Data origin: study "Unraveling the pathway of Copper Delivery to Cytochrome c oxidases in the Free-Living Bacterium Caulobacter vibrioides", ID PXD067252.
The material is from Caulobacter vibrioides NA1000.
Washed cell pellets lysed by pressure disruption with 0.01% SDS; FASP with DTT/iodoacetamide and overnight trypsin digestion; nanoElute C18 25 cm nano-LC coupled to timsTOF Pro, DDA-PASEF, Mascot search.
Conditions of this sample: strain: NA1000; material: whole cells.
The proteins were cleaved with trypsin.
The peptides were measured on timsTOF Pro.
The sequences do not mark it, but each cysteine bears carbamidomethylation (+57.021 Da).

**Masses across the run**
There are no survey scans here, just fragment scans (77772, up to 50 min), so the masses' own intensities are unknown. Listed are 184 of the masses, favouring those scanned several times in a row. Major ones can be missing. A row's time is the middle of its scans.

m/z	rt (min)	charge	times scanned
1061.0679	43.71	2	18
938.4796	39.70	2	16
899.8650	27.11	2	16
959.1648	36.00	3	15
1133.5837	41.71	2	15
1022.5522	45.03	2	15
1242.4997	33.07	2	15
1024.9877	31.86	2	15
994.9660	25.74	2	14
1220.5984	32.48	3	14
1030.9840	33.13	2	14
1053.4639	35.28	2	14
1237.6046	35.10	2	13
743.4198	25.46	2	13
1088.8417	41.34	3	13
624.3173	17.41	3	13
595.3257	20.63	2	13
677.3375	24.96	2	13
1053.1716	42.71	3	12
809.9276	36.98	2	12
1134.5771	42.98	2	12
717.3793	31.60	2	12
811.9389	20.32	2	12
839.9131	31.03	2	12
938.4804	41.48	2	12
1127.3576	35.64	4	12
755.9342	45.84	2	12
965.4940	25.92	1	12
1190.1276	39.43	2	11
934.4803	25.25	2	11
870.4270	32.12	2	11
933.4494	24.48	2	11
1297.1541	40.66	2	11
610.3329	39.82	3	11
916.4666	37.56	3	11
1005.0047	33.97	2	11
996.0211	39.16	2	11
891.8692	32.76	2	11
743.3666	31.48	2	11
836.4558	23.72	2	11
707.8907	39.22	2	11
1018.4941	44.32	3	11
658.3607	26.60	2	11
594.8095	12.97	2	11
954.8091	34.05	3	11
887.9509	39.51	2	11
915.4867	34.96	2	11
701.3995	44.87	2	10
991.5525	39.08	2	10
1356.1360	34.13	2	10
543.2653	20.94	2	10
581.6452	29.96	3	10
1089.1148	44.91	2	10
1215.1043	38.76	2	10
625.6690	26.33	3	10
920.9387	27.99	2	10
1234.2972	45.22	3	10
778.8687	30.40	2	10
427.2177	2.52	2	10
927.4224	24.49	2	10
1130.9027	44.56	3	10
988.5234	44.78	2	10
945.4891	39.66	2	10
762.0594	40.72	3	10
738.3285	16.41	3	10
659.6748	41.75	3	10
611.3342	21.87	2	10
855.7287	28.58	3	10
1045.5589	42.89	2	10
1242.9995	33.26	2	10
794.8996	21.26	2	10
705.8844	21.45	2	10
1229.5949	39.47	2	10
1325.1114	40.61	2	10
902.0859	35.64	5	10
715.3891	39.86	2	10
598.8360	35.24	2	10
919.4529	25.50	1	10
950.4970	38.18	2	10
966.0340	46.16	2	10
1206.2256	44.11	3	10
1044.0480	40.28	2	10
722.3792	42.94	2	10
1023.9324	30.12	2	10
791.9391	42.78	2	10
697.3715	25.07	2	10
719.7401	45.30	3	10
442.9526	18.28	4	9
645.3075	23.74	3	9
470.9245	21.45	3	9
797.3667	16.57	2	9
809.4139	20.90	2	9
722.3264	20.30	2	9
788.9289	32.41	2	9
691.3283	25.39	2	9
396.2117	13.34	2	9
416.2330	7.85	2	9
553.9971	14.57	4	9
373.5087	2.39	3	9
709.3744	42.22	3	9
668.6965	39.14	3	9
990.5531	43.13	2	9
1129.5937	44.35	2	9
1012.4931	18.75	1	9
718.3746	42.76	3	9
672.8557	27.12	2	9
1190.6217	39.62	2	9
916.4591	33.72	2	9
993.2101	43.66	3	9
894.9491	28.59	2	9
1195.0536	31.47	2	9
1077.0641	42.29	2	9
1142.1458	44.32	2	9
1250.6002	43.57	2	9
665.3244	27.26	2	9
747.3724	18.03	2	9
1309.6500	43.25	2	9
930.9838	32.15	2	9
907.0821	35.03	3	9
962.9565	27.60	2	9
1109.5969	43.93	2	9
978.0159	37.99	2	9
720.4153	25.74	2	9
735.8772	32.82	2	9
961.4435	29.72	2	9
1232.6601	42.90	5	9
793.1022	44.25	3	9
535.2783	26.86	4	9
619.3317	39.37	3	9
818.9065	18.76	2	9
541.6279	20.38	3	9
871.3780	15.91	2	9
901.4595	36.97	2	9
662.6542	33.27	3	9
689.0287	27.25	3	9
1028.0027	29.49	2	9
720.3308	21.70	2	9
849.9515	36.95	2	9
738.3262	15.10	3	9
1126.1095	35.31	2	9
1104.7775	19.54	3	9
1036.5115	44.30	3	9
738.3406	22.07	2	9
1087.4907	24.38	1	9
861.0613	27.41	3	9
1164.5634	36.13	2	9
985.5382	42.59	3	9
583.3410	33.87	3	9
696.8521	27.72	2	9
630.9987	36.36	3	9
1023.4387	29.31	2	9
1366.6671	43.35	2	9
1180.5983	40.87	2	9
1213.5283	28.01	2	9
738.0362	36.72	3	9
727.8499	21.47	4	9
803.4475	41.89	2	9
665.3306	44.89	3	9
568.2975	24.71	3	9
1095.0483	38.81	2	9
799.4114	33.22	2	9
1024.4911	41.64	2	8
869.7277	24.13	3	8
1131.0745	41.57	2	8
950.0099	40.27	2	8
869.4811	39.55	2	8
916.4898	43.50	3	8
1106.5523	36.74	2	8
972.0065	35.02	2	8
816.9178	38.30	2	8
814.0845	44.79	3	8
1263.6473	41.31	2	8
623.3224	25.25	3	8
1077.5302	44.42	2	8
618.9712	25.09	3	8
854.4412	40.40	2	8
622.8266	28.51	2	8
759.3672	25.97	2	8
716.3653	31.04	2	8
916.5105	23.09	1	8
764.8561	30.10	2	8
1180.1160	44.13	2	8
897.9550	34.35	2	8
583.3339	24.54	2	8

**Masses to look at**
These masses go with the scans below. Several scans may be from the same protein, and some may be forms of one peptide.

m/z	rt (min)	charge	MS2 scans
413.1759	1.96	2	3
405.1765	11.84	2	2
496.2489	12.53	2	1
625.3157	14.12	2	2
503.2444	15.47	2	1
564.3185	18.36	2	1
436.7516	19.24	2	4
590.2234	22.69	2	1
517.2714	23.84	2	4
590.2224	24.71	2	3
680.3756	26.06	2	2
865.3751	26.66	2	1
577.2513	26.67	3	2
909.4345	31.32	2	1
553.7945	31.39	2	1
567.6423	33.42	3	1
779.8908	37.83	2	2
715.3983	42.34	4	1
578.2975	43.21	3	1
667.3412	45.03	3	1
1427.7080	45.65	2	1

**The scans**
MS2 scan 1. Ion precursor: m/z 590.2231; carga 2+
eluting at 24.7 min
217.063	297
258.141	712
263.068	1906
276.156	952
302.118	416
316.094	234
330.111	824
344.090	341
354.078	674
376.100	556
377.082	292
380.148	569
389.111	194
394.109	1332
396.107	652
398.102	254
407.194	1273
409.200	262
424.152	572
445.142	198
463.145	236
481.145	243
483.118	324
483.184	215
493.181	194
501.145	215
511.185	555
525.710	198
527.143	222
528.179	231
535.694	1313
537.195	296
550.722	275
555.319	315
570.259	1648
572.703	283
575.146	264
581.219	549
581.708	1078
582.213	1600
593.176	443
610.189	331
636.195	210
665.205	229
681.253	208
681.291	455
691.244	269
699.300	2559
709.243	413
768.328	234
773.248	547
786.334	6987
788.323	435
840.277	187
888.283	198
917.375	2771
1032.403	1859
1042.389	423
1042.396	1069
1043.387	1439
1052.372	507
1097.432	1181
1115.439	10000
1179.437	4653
Best hit: M(ox)DMSEYMEK, 99%
From: Chaperone protein ClpB (clpB, Q9A9T4)
Peaks accounted for: 276.16 (y2), 407.19 (y3), 570.26 (y4), 699.30 (y5), 786.33 (y6), 917.38 (y7), 1032.40 (y8), 263.07 (b2), 394.11 (b3), 481.15 (b4), 610.19 (b5), 773.25 (b6), 258.14 (y2-H2O), 681.29 (y5-H2O), 768.33 (y6-H2O), 330.11 (b3-CH4SO), 376.10 (b3-H2O), 581.22 (prec-H2O^2), 581.71 (prec-NH3^2), 1179.44 (prec), 380.15 (int SEY), 424.15 (int EYM), 511.19 (int MSEY)

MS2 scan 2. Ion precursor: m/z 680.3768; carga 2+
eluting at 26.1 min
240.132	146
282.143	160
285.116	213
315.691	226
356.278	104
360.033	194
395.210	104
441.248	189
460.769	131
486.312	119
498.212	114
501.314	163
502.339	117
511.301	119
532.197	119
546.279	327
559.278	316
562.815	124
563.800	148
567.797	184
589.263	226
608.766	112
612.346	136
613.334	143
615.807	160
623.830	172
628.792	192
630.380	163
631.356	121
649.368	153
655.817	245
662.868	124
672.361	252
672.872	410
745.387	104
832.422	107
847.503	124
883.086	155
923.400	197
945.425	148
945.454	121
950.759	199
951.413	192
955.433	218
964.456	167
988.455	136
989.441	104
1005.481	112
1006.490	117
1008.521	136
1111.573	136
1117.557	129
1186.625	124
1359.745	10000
Best hit: LLKMEDELRGR, 90%
From: Chaperone protein ClpB (clpB, Q9A9T4)
Peaks accounted for: 630.38 (y5), 315.69 (y5^2), 745.39 (y6), 1005.48 (y8), 623.83 (y10^2), 486.31 (b4), 612.35 (y5-H2O), 613.33 (y5-NH3), 988.46 (y8-NH3), 1111.57 (b9-NH3), 1359.75 (prec), 1006.49 (y8 M+1)

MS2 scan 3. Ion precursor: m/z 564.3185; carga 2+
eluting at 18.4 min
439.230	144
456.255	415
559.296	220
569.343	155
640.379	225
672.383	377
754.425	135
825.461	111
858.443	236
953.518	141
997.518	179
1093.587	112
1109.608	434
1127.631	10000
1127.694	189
Best hit: LRADLANAQR, 99%
From: Chaperone protein ClpB (clpB, Q9A9T4)
Peaks accounted for: 559.30 (y5), 672.38 (y6), 858.44 (y8), 456.26 (b4), 569.34 (b5), 640.38 (b6), 754.43 (b7), 825.46 (b8), 953.52 (b9), 997.52 (y9-NH3), 439.23 (b4-NH3), 1127.63 (prec)

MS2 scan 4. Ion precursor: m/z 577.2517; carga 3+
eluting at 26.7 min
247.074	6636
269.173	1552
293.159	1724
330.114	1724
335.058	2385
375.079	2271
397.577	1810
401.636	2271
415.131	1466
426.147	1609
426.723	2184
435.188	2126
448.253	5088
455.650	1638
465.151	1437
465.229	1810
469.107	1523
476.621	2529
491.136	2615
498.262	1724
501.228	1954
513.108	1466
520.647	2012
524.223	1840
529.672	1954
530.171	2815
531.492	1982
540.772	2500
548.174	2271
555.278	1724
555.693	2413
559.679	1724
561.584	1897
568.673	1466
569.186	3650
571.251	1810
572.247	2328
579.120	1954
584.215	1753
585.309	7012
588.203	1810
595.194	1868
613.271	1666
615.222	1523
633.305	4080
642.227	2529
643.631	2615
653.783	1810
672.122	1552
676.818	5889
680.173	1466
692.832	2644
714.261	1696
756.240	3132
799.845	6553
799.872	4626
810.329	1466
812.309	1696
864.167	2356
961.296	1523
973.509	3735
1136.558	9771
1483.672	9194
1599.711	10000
Best hit: MDMSEYMEKHSVSR, 99%
From: Chaperone protein ClpB (clpB, Q9A9T4)
Peaks accounted for: 448.25 (y4), 585.31 (y5), 293.16 (y5^2), 1136.56 (y9), 633.31 (y10^2), 676.82 (y11^2), 1483.67 (y12), 799.85 (y13^2), 247.07 (b2), 465.15 (b4), 571.25 (prec-H2O^3)

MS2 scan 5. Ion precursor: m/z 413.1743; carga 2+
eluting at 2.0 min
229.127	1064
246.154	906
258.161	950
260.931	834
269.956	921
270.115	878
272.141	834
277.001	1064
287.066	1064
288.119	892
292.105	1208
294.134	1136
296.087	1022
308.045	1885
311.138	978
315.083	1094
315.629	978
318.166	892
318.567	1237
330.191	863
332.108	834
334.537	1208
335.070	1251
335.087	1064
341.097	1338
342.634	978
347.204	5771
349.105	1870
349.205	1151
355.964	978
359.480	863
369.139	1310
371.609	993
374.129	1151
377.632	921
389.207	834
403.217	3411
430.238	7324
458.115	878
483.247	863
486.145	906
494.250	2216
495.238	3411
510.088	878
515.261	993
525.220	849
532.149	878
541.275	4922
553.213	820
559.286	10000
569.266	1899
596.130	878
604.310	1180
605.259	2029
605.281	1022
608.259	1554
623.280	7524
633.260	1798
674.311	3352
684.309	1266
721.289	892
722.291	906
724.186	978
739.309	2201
Best hit: SDEM(ox)TAR, 99%
From: Chaperone protein ClpB (clpB, Q9A9T4)
Peaks accounted for: 246.15 (y2), 347.20 (y3), 623.28 (y5), 332.11 (b3), 229.13 (y2-NH3), 430.24 (y4-CH4SO), 559.29 (y5-CH4SO), 605.28 (y5-H2O), 674.31 (y6-CH4SO), 721.29 (y6-NH3)

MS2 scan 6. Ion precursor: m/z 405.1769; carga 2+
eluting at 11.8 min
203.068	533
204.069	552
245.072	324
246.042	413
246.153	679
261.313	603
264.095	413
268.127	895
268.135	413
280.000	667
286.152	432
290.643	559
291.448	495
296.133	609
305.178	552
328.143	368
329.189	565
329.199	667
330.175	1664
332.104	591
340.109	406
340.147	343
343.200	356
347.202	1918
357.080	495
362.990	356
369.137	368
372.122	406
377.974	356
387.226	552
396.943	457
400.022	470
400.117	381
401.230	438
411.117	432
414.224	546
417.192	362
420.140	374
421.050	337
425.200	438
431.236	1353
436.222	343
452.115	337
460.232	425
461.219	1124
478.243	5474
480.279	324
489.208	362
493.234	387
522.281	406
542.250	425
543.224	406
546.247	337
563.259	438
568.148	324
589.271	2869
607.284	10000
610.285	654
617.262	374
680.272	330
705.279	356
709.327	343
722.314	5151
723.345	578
Against scan 5, this peptide measures about 15.99 Da lighter. Shared peaks include that scan's b3, y2 and y3. Moved by the same mass: that scan's y5 to 607.28.
Best hit: SDEMTAR, 99%
From: Chaperone protein ClpB (clpB, Q9A9T4)
Peaks accounted for: 246.15 (y2), 347.20 (y3), 478.24 (y4), 607.28 (y5), 722.31 (y6), 203.07 (b2), 332.10 (b3), 329.19 (y3-H2O), 330.18 (y3-NH3), 460.23 (y4-H2O), 461.22 (y4-NH3), 589.27 (y5-H2O), 705.28 (y6-NH3)

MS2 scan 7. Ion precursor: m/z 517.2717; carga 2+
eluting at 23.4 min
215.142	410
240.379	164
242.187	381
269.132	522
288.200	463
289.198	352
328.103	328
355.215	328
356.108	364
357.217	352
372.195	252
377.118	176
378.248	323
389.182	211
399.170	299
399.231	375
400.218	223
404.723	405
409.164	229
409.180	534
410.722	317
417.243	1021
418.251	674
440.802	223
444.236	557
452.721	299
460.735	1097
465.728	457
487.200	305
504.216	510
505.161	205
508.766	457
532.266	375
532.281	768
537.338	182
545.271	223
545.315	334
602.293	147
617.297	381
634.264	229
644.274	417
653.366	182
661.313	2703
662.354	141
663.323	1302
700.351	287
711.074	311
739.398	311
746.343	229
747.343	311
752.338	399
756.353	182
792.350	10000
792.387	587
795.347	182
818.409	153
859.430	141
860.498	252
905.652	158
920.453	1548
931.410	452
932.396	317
Best hit: LKMEDELR, 99%
From: Chaperone protein ClpB (clpB, Q9A9T4)
Peaks accounted for: 288.20 (y2), 417.24 (y3), 532.27 (y4), 661.31 (y5), 792.35 (y6), 920.45 (y7), 460.74 (y7^2), 242.19 (b2), 617.30 (b5), 746.34 (b6), 859.43 (b7), 399.23 (y3-H2O), 400.22 (y3-NH3), 355.22 (b3-H2O), 508.77 (prec-NH3^2), 504.22 (int KMED), 505.16 (int MEDE)

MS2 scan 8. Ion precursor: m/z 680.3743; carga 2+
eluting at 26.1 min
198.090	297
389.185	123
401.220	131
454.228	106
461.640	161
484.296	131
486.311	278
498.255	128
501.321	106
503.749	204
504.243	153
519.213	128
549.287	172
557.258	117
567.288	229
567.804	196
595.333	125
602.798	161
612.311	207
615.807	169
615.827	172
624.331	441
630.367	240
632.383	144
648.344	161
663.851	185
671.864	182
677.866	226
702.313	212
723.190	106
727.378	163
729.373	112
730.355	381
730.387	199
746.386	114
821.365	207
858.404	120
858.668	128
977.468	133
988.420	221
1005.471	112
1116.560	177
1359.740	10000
Same precursor as scan 2 and at about the same time. Shared peaks include that scan's b4, y5 and y8.
Best hit: LLKMEDELRGR, 90%
From: Chaperone protein ClpB (clpB, Q9A9T4)
Peaks accounted for: 501.32 (y4), 630.37 (y5), 1005.47 (y8), 567.29 (y9^2), 486.31 (b4), 730.39 (b6), 484.30 (y4-NH3), 727.38 (y6-H2O), 1116.56 (y9-NH3), 671.86 (prec-NH3^2), 1359.74 (prec)

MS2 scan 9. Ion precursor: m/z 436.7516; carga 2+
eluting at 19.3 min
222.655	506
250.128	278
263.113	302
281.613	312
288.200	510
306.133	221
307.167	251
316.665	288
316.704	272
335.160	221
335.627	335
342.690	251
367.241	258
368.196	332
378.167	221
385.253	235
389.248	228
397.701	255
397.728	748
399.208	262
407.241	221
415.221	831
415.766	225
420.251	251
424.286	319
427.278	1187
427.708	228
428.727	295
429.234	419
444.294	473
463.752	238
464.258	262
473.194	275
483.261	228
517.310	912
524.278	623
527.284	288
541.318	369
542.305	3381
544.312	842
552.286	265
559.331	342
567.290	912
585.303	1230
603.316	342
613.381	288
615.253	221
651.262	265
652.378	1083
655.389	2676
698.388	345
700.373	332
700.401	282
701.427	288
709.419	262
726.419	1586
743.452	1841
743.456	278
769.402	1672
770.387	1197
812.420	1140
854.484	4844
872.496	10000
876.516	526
Best hit: EALDRLR, 85%
From: Chaperone protein ClpB (clpB, Q9A9T4)
Peaks accounted for: 288.20 (y2), 559.33 (y4), 743.45 (y6), 585.30 (b5), 698.39 (b6), 427.28 (y3-NH3), 541.32 (y4-H2O), 542.31 (y4-NH3), 655.39 (y5-NH3), 726.42 (y6-NH3), 567.29 (b5-H2O), 872.50 (prec)

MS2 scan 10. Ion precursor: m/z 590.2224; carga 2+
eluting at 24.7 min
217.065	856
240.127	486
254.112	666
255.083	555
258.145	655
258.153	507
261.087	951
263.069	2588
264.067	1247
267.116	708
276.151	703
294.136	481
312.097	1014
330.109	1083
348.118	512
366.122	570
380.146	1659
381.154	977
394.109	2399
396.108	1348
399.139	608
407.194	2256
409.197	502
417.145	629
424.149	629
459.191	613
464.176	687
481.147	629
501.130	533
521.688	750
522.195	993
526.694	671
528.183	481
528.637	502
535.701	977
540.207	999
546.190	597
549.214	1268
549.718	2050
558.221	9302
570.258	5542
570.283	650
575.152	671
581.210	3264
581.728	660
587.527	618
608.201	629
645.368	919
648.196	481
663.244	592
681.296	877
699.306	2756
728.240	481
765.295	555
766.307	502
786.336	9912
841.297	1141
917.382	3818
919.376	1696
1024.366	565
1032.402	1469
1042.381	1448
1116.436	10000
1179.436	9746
The same precursor as scan 1 and at about the same time. Shared peaks include that scan's b4, y2, y3, y4, y5, y6, y7 and y8.
Best hit: M(ox)DMSEYMEK, 99%
From: Chaperone protein ClpB (clpB, Q9A9T4)
Peaks accounted for: 276.15 (y2), 407.19 (y3), 570.26 (y4), 699.31 (y5), 786.34 (y6), 917.38 (y7), 459.19 (y7^2), 1032.40 (y8), 263.07 (b2), 394.11 (b3), 481.15 (b4), 258.15 (y2-H2O), 681.30 (y5-H2O), 330.11 (b3-CH4SO), 417.15 (b4-CH4SO), 546.19 (b5-CH4SO), 366.12 (a3), 558.22 (prec-CH4SO^2), 581.21 (prec-H2O^2), 1179.44 (prec), 380.15 (int SEY)

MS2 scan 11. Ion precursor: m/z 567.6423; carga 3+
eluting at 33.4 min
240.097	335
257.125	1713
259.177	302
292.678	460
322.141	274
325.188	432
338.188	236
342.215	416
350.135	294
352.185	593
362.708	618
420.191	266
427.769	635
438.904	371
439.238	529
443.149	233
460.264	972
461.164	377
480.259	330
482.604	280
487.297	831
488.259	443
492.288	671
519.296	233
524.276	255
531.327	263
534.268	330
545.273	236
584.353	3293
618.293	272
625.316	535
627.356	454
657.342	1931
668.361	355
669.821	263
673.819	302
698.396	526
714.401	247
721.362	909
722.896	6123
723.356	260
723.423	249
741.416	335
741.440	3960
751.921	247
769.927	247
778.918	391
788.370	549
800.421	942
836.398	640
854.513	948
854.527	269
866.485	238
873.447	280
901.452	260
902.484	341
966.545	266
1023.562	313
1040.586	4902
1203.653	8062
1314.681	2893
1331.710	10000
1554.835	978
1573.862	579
Best hit: AGQIQYGEIPALERR, 99%
From: Chaperone protein ClpB (clpB, Q9A9T4)
Peaks accounted for: 460.26 (y3), 741.44 (y6), 854.53 (y7), 427.77 (y7^2), 492.29 (y8^2), 1040.59 (y9), 1203.65 (y10), 1331.71 (y11), 722.90 (y12^2), 257.13 (b3), 627.36 (y5-NH3), 723.42 (y6-H2O), 362.71 (y6-NH3^2), 966.55 (y8-NH3), 1023.56 (y9-NH3), 1314.68 (y11-NH3), 1554.84 (y13-H2O), 240.10 (b3-NH3), 480.26 (b5-H2O), 350.14 (int YGE)

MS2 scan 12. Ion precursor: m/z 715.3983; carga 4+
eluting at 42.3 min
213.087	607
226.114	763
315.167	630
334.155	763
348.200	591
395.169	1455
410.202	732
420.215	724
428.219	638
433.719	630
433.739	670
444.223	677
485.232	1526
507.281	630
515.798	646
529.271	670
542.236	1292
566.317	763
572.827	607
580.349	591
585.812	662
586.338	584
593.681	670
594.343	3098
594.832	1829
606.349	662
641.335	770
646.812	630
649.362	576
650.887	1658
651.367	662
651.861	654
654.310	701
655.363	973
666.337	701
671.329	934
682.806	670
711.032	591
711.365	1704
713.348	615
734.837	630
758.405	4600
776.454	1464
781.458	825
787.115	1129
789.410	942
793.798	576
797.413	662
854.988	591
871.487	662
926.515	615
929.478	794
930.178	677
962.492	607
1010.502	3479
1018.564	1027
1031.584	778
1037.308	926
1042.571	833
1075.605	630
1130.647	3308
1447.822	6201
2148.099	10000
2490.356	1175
Best hit: AGLQDPSKPIGSFLFLGPTGVGKTELTK, 90%
From: Chaperone protein ClpB (clpB, Q9A9T4)
Peaks accounted for: 776.45 (y7), 1130.65 (y11), 594.34 (y12^2), 650.89 (y13^2), 1447.82 (y14), 926.52 (y18^2), 1031.58 (y20^2), 485.23 (b5), 797.41 (b8), 585.81 (y12-NH3^2), 641.34 (b13-NH3^2), 315.17 (int TGVG), 428.22 (int DPSK), 580.35 (int PSKPIG)

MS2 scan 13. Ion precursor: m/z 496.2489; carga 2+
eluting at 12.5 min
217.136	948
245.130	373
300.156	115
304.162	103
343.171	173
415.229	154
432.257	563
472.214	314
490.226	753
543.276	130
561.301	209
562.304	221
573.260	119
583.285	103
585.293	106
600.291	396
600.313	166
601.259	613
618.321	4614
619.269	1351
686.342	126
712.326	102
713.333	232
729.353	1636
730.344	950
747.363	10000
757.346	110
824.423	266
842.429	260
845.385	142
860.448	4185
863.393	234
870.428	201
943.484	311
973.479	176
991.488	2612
Best hit: MLEGEREK, 99%
From: Chaperone protein ClpB (clpB, Q9A9T4)
Peaks accounted for: 432.26 (y3), 561.30 (y4), 618.32 (y5), 747.36 (y6), 860.45 (y7), 245.13 (b2), 845.39 (b7), 415.23 (y3-NH3), 600.31 (y5-H2O), 729.35 (y6-H2O), 730.34 (y6-NH3), 217.14 (a2), 991.49 (prec), 300.16 (int LEG), 343.17 (int GER), 472.21 (int EGER)

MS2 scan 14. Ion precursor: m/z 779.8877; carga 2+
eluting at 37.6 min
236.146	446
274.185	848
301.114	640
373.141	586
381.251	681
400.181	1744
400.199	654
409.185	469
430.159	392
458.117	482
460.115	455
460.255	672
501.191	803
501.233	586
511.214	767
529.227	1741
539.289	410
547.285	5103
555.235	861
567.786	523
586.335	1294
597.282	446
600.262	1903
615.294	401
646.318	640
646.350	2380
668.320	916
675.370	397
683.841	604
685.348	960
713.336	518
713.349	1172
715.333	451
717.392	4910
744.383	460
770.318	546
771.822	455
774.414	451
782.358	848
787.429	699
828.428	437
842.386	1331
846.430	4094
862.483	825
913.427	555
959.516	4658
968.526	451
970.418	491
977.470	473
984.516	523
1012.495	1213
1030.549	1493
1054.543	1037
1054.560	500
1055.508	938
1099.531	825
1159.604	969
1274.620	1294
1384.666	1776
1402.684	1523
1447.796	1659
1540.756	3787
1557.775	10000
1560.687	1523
Best hit: VGQDEALEAVSDAVR, 99%
From: Chaperone protein ClpB (clpB, Q9A9T4)
Peaks accounted for: 274.19 (y2), 460.26 (y4), 547.29 (y5), 646.35 (y6), 717.39 (y7), 846.43 (y8), 959.52 (y9), 1030.55 (y10), 1159.60 (y11), 1274.62 (y12), 1402.68 (y13), 400.18 (b4), 529.23 (b5), 600.26 (b6), 713.35 (b7), 842.39 (b8), 913.43 (b9), 1012.50 (b10), 1099.53 (b11), 1384.67 (b14), 828.43 (y8-H2O), 511.21 (b5-H2O), 501.23 (a5), 685.35 (a7), 301.11 (int GQD), 430.16 (int GQDE)

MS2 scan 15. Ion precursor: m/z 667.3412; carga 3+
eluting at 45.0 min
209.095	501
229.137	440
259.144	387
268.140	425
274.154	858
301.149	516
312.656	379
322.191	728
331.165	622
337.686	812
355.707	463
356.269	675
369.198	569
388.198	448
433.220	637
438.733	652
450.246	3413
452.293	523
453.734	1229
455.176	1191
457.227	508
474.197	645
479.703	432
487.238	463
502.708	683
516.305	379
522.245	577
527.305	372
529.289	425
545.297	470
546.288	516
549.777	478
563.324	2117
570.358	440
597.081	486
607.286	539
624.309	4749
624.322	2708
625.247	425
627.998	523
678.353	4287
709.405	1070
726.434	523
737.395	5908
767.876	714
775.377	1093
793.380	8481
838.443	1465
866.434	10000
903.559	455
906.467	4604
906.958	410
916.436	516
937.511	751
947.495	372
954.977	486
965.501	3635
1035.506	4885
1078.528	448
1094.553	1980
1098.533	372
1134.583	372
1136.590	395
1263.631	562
Best hit: (pyro)-QRLENLEVEIDDLQFR, 99%
From: Chaperone protein ClpB (clpB, Q9A9T4)
Peaks accounted for: 322.19 (y2), 450.25 (y3), 563.32 (y4), 678.35 (y5), 793.38 (y6), 906.47 (y7), 453.73 (y7^2), 1035.51 (y8), 1134.58 (y9), 1263.63 (y10), 268.14 (b2), 624.31 (b5), 312.66 (b5^2), 737.40 (b6), 369.20 (b6^2), 866.43 (b7), 965.50 (b8), 1094.55 (b9), 433.22 (y3-NH3), 331.17 (y5-NH3^2), 775.38 (y6-H2O), 607.29 (b5-NH3), 947.50 (b8-H2O), 838.44 (a7), 937.51 (a8), 457.23 (int VEID)

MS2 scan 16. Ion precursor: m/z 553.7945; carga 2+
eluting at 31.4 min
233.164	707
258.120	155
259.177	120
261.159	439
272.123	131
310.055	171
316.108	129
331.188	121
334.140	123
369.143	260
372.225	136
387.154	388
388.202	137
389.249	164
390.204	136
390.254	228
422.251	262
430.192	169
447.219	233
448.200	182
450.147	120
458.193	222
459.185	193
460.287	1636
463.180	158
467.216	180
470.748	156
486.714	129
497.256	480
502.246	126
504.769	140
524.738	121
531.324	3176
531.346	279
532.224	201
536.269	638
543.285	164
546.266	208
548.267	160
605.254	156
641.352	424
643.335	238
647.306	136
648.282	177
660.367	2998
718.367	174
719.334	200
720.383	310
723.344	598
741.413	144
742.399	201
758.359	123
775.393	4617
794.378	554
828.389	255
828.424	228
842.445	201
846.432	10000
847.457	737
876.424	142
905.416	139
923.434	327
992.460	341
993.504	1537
Best hit: LFADEAAITR, 99%
From: Chaperone protein ClpB (clpB, Q9A9T4)
Peaks accounted for: 389.25 (y3), 460.29 (y4), 531.32 (y5), 660.37 (y6), 775.39 (y7), 388.20 (y7^2), 846.43 (y8), 993.50 (y9), 497.26 (y9^2), 261.16 (b2), 447.22 (b4), 647.31 (b6), 372.23 (y3-NH3), 643.34 (y6-NH3), 758.36 (y7-NH3), 828.42 (y8-H2O), 233.16 (a2), 272.12 (int EAA), 334.14 (int FAD), 463.18 (int FADE)

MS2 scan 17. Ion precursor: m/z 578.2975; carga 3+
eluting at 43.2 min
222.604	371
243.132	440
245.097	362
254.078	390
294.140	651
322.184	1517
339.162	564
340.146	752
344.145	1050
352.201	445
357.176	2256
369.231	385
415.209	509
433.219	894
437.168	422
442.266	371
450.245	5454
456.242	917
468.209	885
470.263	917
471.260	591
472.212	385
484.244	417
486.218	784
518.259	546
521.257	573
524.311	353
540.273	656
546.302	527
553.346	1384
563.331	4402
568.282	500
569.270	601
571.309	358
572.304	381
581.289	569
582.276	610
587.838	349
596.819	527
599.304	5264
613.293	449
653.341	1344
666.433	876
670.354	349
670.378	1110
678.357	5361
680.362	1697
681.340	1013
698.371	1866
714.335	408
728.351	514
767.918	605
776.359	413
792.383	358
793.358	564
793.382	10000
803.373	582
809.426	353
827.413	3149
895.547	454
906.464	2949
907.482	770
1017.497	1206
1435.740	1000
Compared with scan 15, this peptide measures about 267.13 Da lighter. The peaks in common include scan 15's y2, y3, y4, y5, y6 and y7. Shifted by that mass: scan 15's b5 to 357.18 (b3 here), b6 to 470.26 (b4 here), b7 to 599.30 (b5 here), b8 to 698.37 (b6 here), b9 to 827.41 (b7 here).
Best hit: LENLEVEIDDLQFR, 99%
From: Chaperone protein ClpB (clpB, Q9A9T4)
Peaks accounted for: 322.18 (y2), 450.25 (y3), 563.33 (y4), 678.36 (y5), 793.38 (y6), 906.46 (y7), 518.26 (y8^2), 243.13 (b2), 357.18 (b3), 470.26 (b4), 599.30 (b5), 698.37 (b6), 827.41 (b7), 433.22 (y3-NH3), 546.30 (y4-NH3), 776.36 (y6-NH3), 1017.50 (y8-H2O), 339.16 (b3-H2O), 340.15 (b3-NH3), 581.29 (b5-H2O), 582.28 (b5-NH3), 680.36 (b6-H2O), 681.34 (b6-NH3), 442.27 (a4), 571.31 (a5), 670.38 (a6), 344.15 (int IDD), 456.24 (int NLEV), 486.22 (int ENLE)

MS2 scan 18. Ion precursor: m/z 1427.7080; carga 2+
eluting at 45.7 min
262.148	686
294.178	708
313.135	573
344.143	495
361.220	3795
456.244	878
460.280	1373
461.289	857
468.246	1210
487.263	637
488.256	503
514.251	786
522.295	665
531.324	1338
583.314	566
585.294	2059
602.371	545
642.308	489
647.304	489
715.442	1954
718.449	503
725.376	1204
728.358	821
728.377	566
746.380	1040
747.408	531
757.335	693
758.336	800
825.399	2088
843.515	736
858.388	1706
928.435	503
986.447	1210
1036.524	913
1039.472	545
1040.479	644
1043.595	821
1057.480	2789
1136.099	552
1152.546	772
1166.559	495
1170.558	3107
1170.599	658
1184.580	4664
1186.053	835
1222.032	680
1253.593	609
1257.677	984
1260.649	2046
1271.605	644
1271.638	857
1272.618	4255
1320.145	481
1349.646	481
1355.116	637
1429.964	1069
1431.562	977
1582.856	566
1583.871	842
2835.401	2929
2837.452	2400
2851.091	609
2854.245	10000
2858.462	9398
Best hit: LAEAEAGDTQALTPEVVDAEQIAAVVSR selected as M+1, 90%
From: Chaperone protein ClpB (clpB, Q9A9T4)
Peaks accounted for: 262.15 (y2), 361.22 (y3), 460.28 (y4), 531.32 (y5), 602.37 (y6), 715.44 (y7), 843.52 (y8), 1043.60 (y10), 1257.68 (y12), 1582.86 (y15), 1170.60 (y23^2), 514.25 (b5), 585.29 (b6), 642.31 (b7), 757.34 (b8), 858.39 (b9), 986.45 (b10), 1057.48 (b11), 1170.56 (b12), 1271.61 (b13), 1039.47 (b11-H2O), 1152.55 (b12-H2O), 1253.59 (b13-H2O), 758.34 (b8 M+1), 1040.48 (b11-H2O M+1), 1272.62 (b13 M+1), 1583.87 (y15 M+1)

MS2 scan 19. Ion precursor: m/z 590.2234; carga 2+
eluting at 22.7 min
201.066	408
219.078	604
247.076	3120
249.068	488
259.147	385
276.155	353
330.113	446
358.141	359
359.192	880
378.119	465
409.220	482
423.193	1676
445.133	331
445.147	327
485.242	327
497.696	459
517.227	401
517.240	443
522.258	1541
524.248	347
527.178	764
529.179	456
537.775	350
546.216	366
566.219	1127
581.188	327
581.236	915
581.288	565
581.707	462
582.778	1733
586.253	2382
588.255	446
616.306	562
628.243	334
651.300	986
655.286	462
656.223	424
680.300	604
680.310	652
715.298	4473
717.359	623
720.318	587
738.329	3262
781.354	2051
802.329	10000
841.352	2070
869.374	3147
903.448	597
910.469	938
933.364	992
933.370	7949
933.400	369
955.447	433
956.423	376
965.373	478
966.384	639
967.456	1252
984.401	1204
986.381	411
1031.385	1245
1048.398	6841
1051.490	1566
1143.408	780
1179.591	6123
Compared with scan 4, this peptide measures about 550.30 Da lighter. Recurring here: scan 4's b2. Moved by the same mass: scan 4's y9 to 586.25 (y4 here), y12 to 933.37 (y7 here).
Best hit: MDMSEYM(ox)EK, 99%
From: Chaperone protein ClpB (clpB, Q9A9T4)
Peaks accounted for: 276.16 (y2), 423.19 (y3), 586.25 (y4), 715.30 (y5), 802.33 (y6), 933.37 (y7), 1048.40 (y8), 247.08 (b2), 378.12 (b3), 359.19 (y3-CH4SO), 522.26 (y4-CH4SO), 651.30 (y5-CH4SO), 738.33 (y6-CH4SO), 869.37 (y7-CH4SO), 984.40 (y8-CH4SO), 1031.39 (y8-NH3), 219.08 (a2), 581.71 (prec-NH3^2), 527.18 (int SEYM(ox))
Looks chimeric with: KPIADMDAYR, charge 2, m/z 590.30; its peaks: 409.22 (y3), 524.25 (y4), 655.29 (y5), 841.35 (y7), 1051.49 (y9)

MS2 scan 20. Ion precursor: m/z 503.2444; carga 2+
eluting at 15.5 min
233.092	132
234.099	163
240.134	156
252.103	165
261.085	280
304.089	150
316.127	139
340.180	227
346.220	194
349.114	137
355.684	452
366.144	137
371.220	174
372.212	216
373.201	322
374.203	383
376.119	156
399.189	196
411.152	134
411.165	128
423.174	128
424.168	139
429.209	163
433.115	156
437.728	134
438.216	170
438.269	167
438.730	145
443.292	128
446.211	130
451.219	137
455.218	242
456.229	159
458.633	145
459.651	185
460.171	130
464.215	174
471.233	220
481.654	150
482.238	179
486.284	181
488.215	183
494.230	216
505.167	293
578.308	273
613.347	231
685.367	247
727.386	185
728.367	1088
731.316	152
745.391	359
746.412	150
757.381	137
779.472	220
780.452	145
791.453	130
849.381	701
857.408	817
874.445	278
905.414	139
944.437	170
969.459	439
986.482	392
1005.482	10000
Best hit: MEDELRGR, 95%
From: Chaperone protein ClpB (clpB, Q9A9T4)
Peaks accounted for: 745.39 (y6), 373.20 (y6^2), 874.45 (y7), 437.73 (y7^2), 376.12 (b3), 505.17 (b4), 371.22 (y3-NH3), 613.35 (y5-NH3), 727.39 (y6-H2O), 728.37 (y6-NH3), 857.41 (y7-NH3), 429.21 (y7-NH3^2), 233.09 (a2), 494.23 (prec-H2O^2), 1005.48 (prec)

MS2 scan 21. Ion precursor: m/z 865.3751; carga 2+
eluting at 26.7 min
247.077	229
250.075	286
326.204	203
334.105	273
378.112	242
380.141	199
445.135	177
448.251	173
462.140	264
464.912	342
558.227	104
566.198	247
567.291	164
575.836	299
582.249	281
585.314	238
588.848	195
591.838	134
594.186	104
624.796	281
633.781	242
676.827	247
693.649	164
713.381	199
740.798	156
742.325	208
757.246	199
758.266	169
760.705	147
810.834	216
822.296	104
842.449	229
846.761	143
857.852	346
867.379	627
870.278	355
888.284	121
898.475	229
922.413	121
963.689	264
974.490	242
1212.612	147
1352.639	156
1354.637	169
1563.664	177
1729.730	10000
Same neutral mass as scan 4, in a different charge state and at about the same time. Recurring here: that scan's b2, y4, y5 and y11^2.
Best hit: MDMSEYMEKHSVSR, 90%
From: Chaperone protein ClpB (clpB, Q9A9T4)
Peaks accounted for: 448.25 (y4), 585.31 (y5), 842.45 (y7), 1352.64 (y11), 676.83 (y11^2), 742.33 (y12^2), 247.08 (b2), 378.11 (b3), 594.19 (b5), 757.25 (b6), 888.28 (b7), 567.29 (y5-H2O), 624.80 (y10-NH3^2), 870.28 (b7-H2O), 566.20 (a5), 1729.73 (prec)

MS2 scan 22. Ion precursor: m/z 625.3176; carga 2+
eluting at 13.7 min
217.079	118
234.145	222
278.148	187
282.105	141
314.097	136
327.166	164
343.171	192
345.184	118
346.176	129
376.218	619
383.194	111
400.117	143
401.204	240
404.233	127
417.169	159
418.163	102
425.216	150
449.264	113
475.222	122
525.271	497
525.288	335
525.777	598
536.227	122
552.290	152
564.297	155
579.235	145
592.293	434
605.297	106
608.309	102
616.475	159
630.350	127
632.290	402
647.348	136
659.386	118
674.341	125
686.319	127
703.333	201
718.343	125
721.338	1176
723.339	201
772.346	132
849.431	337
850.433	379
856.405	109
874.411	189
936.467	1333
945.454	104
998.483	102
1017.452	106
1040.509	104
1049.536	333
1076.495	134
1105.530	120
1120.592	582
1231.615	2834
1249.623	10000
Best hit: EALSKETDAASK, 99%
From: Chaperone protein ClpB (clpB, Q9A9T4)
Peaks accounted for: 234.15 (y2), 376.22 (y4), 592.29 (y6), 721.34 (y7), 849.43 (y8), 425.22 (y8^2), 936.47 (y9), 1049.54 (y10), 525.27 (y10^2), 1120.59 (y11), 401.20 (b4), 874.41 (b8), 945.45 (b9), 703.33 (y7-H2O), 552.29 (y11-NH3^2), 383.19 (b4-H2O), 856.41 (b8-H2O), 998.48 (b10-H2O), 1249.62 (prec), 525.78 (y10^2 M+1)

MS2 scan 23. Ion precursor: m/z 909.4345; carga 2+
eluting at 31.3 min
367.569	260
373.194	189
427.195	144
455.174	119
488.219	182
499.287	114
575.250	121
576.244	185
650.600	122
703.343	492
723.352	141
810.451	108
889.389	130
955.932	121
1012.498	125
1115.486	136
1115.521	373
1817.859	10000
Best hit: MQIDSKPEELDEIDR, 90%
From: Chaperone protein ClpB (clpB, Q9A9T4)
Peaks accounted for: 1115.52 (y9), 723.35 (y12^2), 373.19 (b3), 488.22 (b4), 575.25 (b5), 703.34 (b6), 1817.86 (prec)

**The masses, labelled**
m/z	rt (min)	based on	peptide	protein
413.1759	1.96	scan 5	SDEM(ox)TAR	clpB
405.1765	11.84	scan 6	SDEMTAR	clpB
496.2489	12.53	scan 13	MLEGEREK	clpB
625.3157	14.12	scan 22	EALSKETDAASK	clpB
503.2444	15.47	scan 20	MEDELRGR	clpB
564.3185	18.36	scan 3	LRADLANAQR	clpB
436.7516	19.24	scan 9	EALDRLR	clpB
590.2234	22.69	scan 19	MDMSEYM(ox)EK	clpB
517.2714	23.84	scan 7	LKMEDELR	clpB
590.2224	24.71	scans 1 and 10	M(ox)DMSEYMEK	clpB
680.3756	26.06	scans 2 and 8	LLKMEDELRGR	clpB
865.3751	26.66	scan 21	MDMSEYMEKHSVSR	clpB
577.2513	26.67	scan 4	MDMSEYMEKHSVSR	clpB
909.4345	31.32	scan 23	MQIDSKPEELDEIDR	clpB
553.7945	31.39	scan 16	LFADEAAITR	clpB
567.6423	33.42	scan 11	AGQIQYGEIPALERR	clpB
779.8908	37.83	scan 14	VGQDEALEAVSDAVR	clpB
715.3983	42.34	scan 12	AGLQDPSKPIGSFLFLGPTGVGKTELTK	clpB
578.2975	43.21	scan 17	LENLEVEIDDLQFR	clpB
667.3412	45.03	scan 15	(pyro)-QRLENLEVEIDDLQFR	clpB
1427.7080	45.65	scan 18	LAEAEAGDTQALTPEVVDAEQIAAVVSR selected as M+1	clpB

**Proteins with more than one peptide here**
- Scans 1, 2, 3, 4, 5, 6, 7, 8, 9, 10, 11, 12, 13, 14, 15, 16, 17, 18, 19, 20, 21, 22 and 23: 18 peptides of Chaperone protein ClpB (clpB, Q9A9T4). These scans cover residues 403-417, 427-461, 477-491, 498-540, 549-567, 569-583, 587-614 and 620-643 of its 859 residues.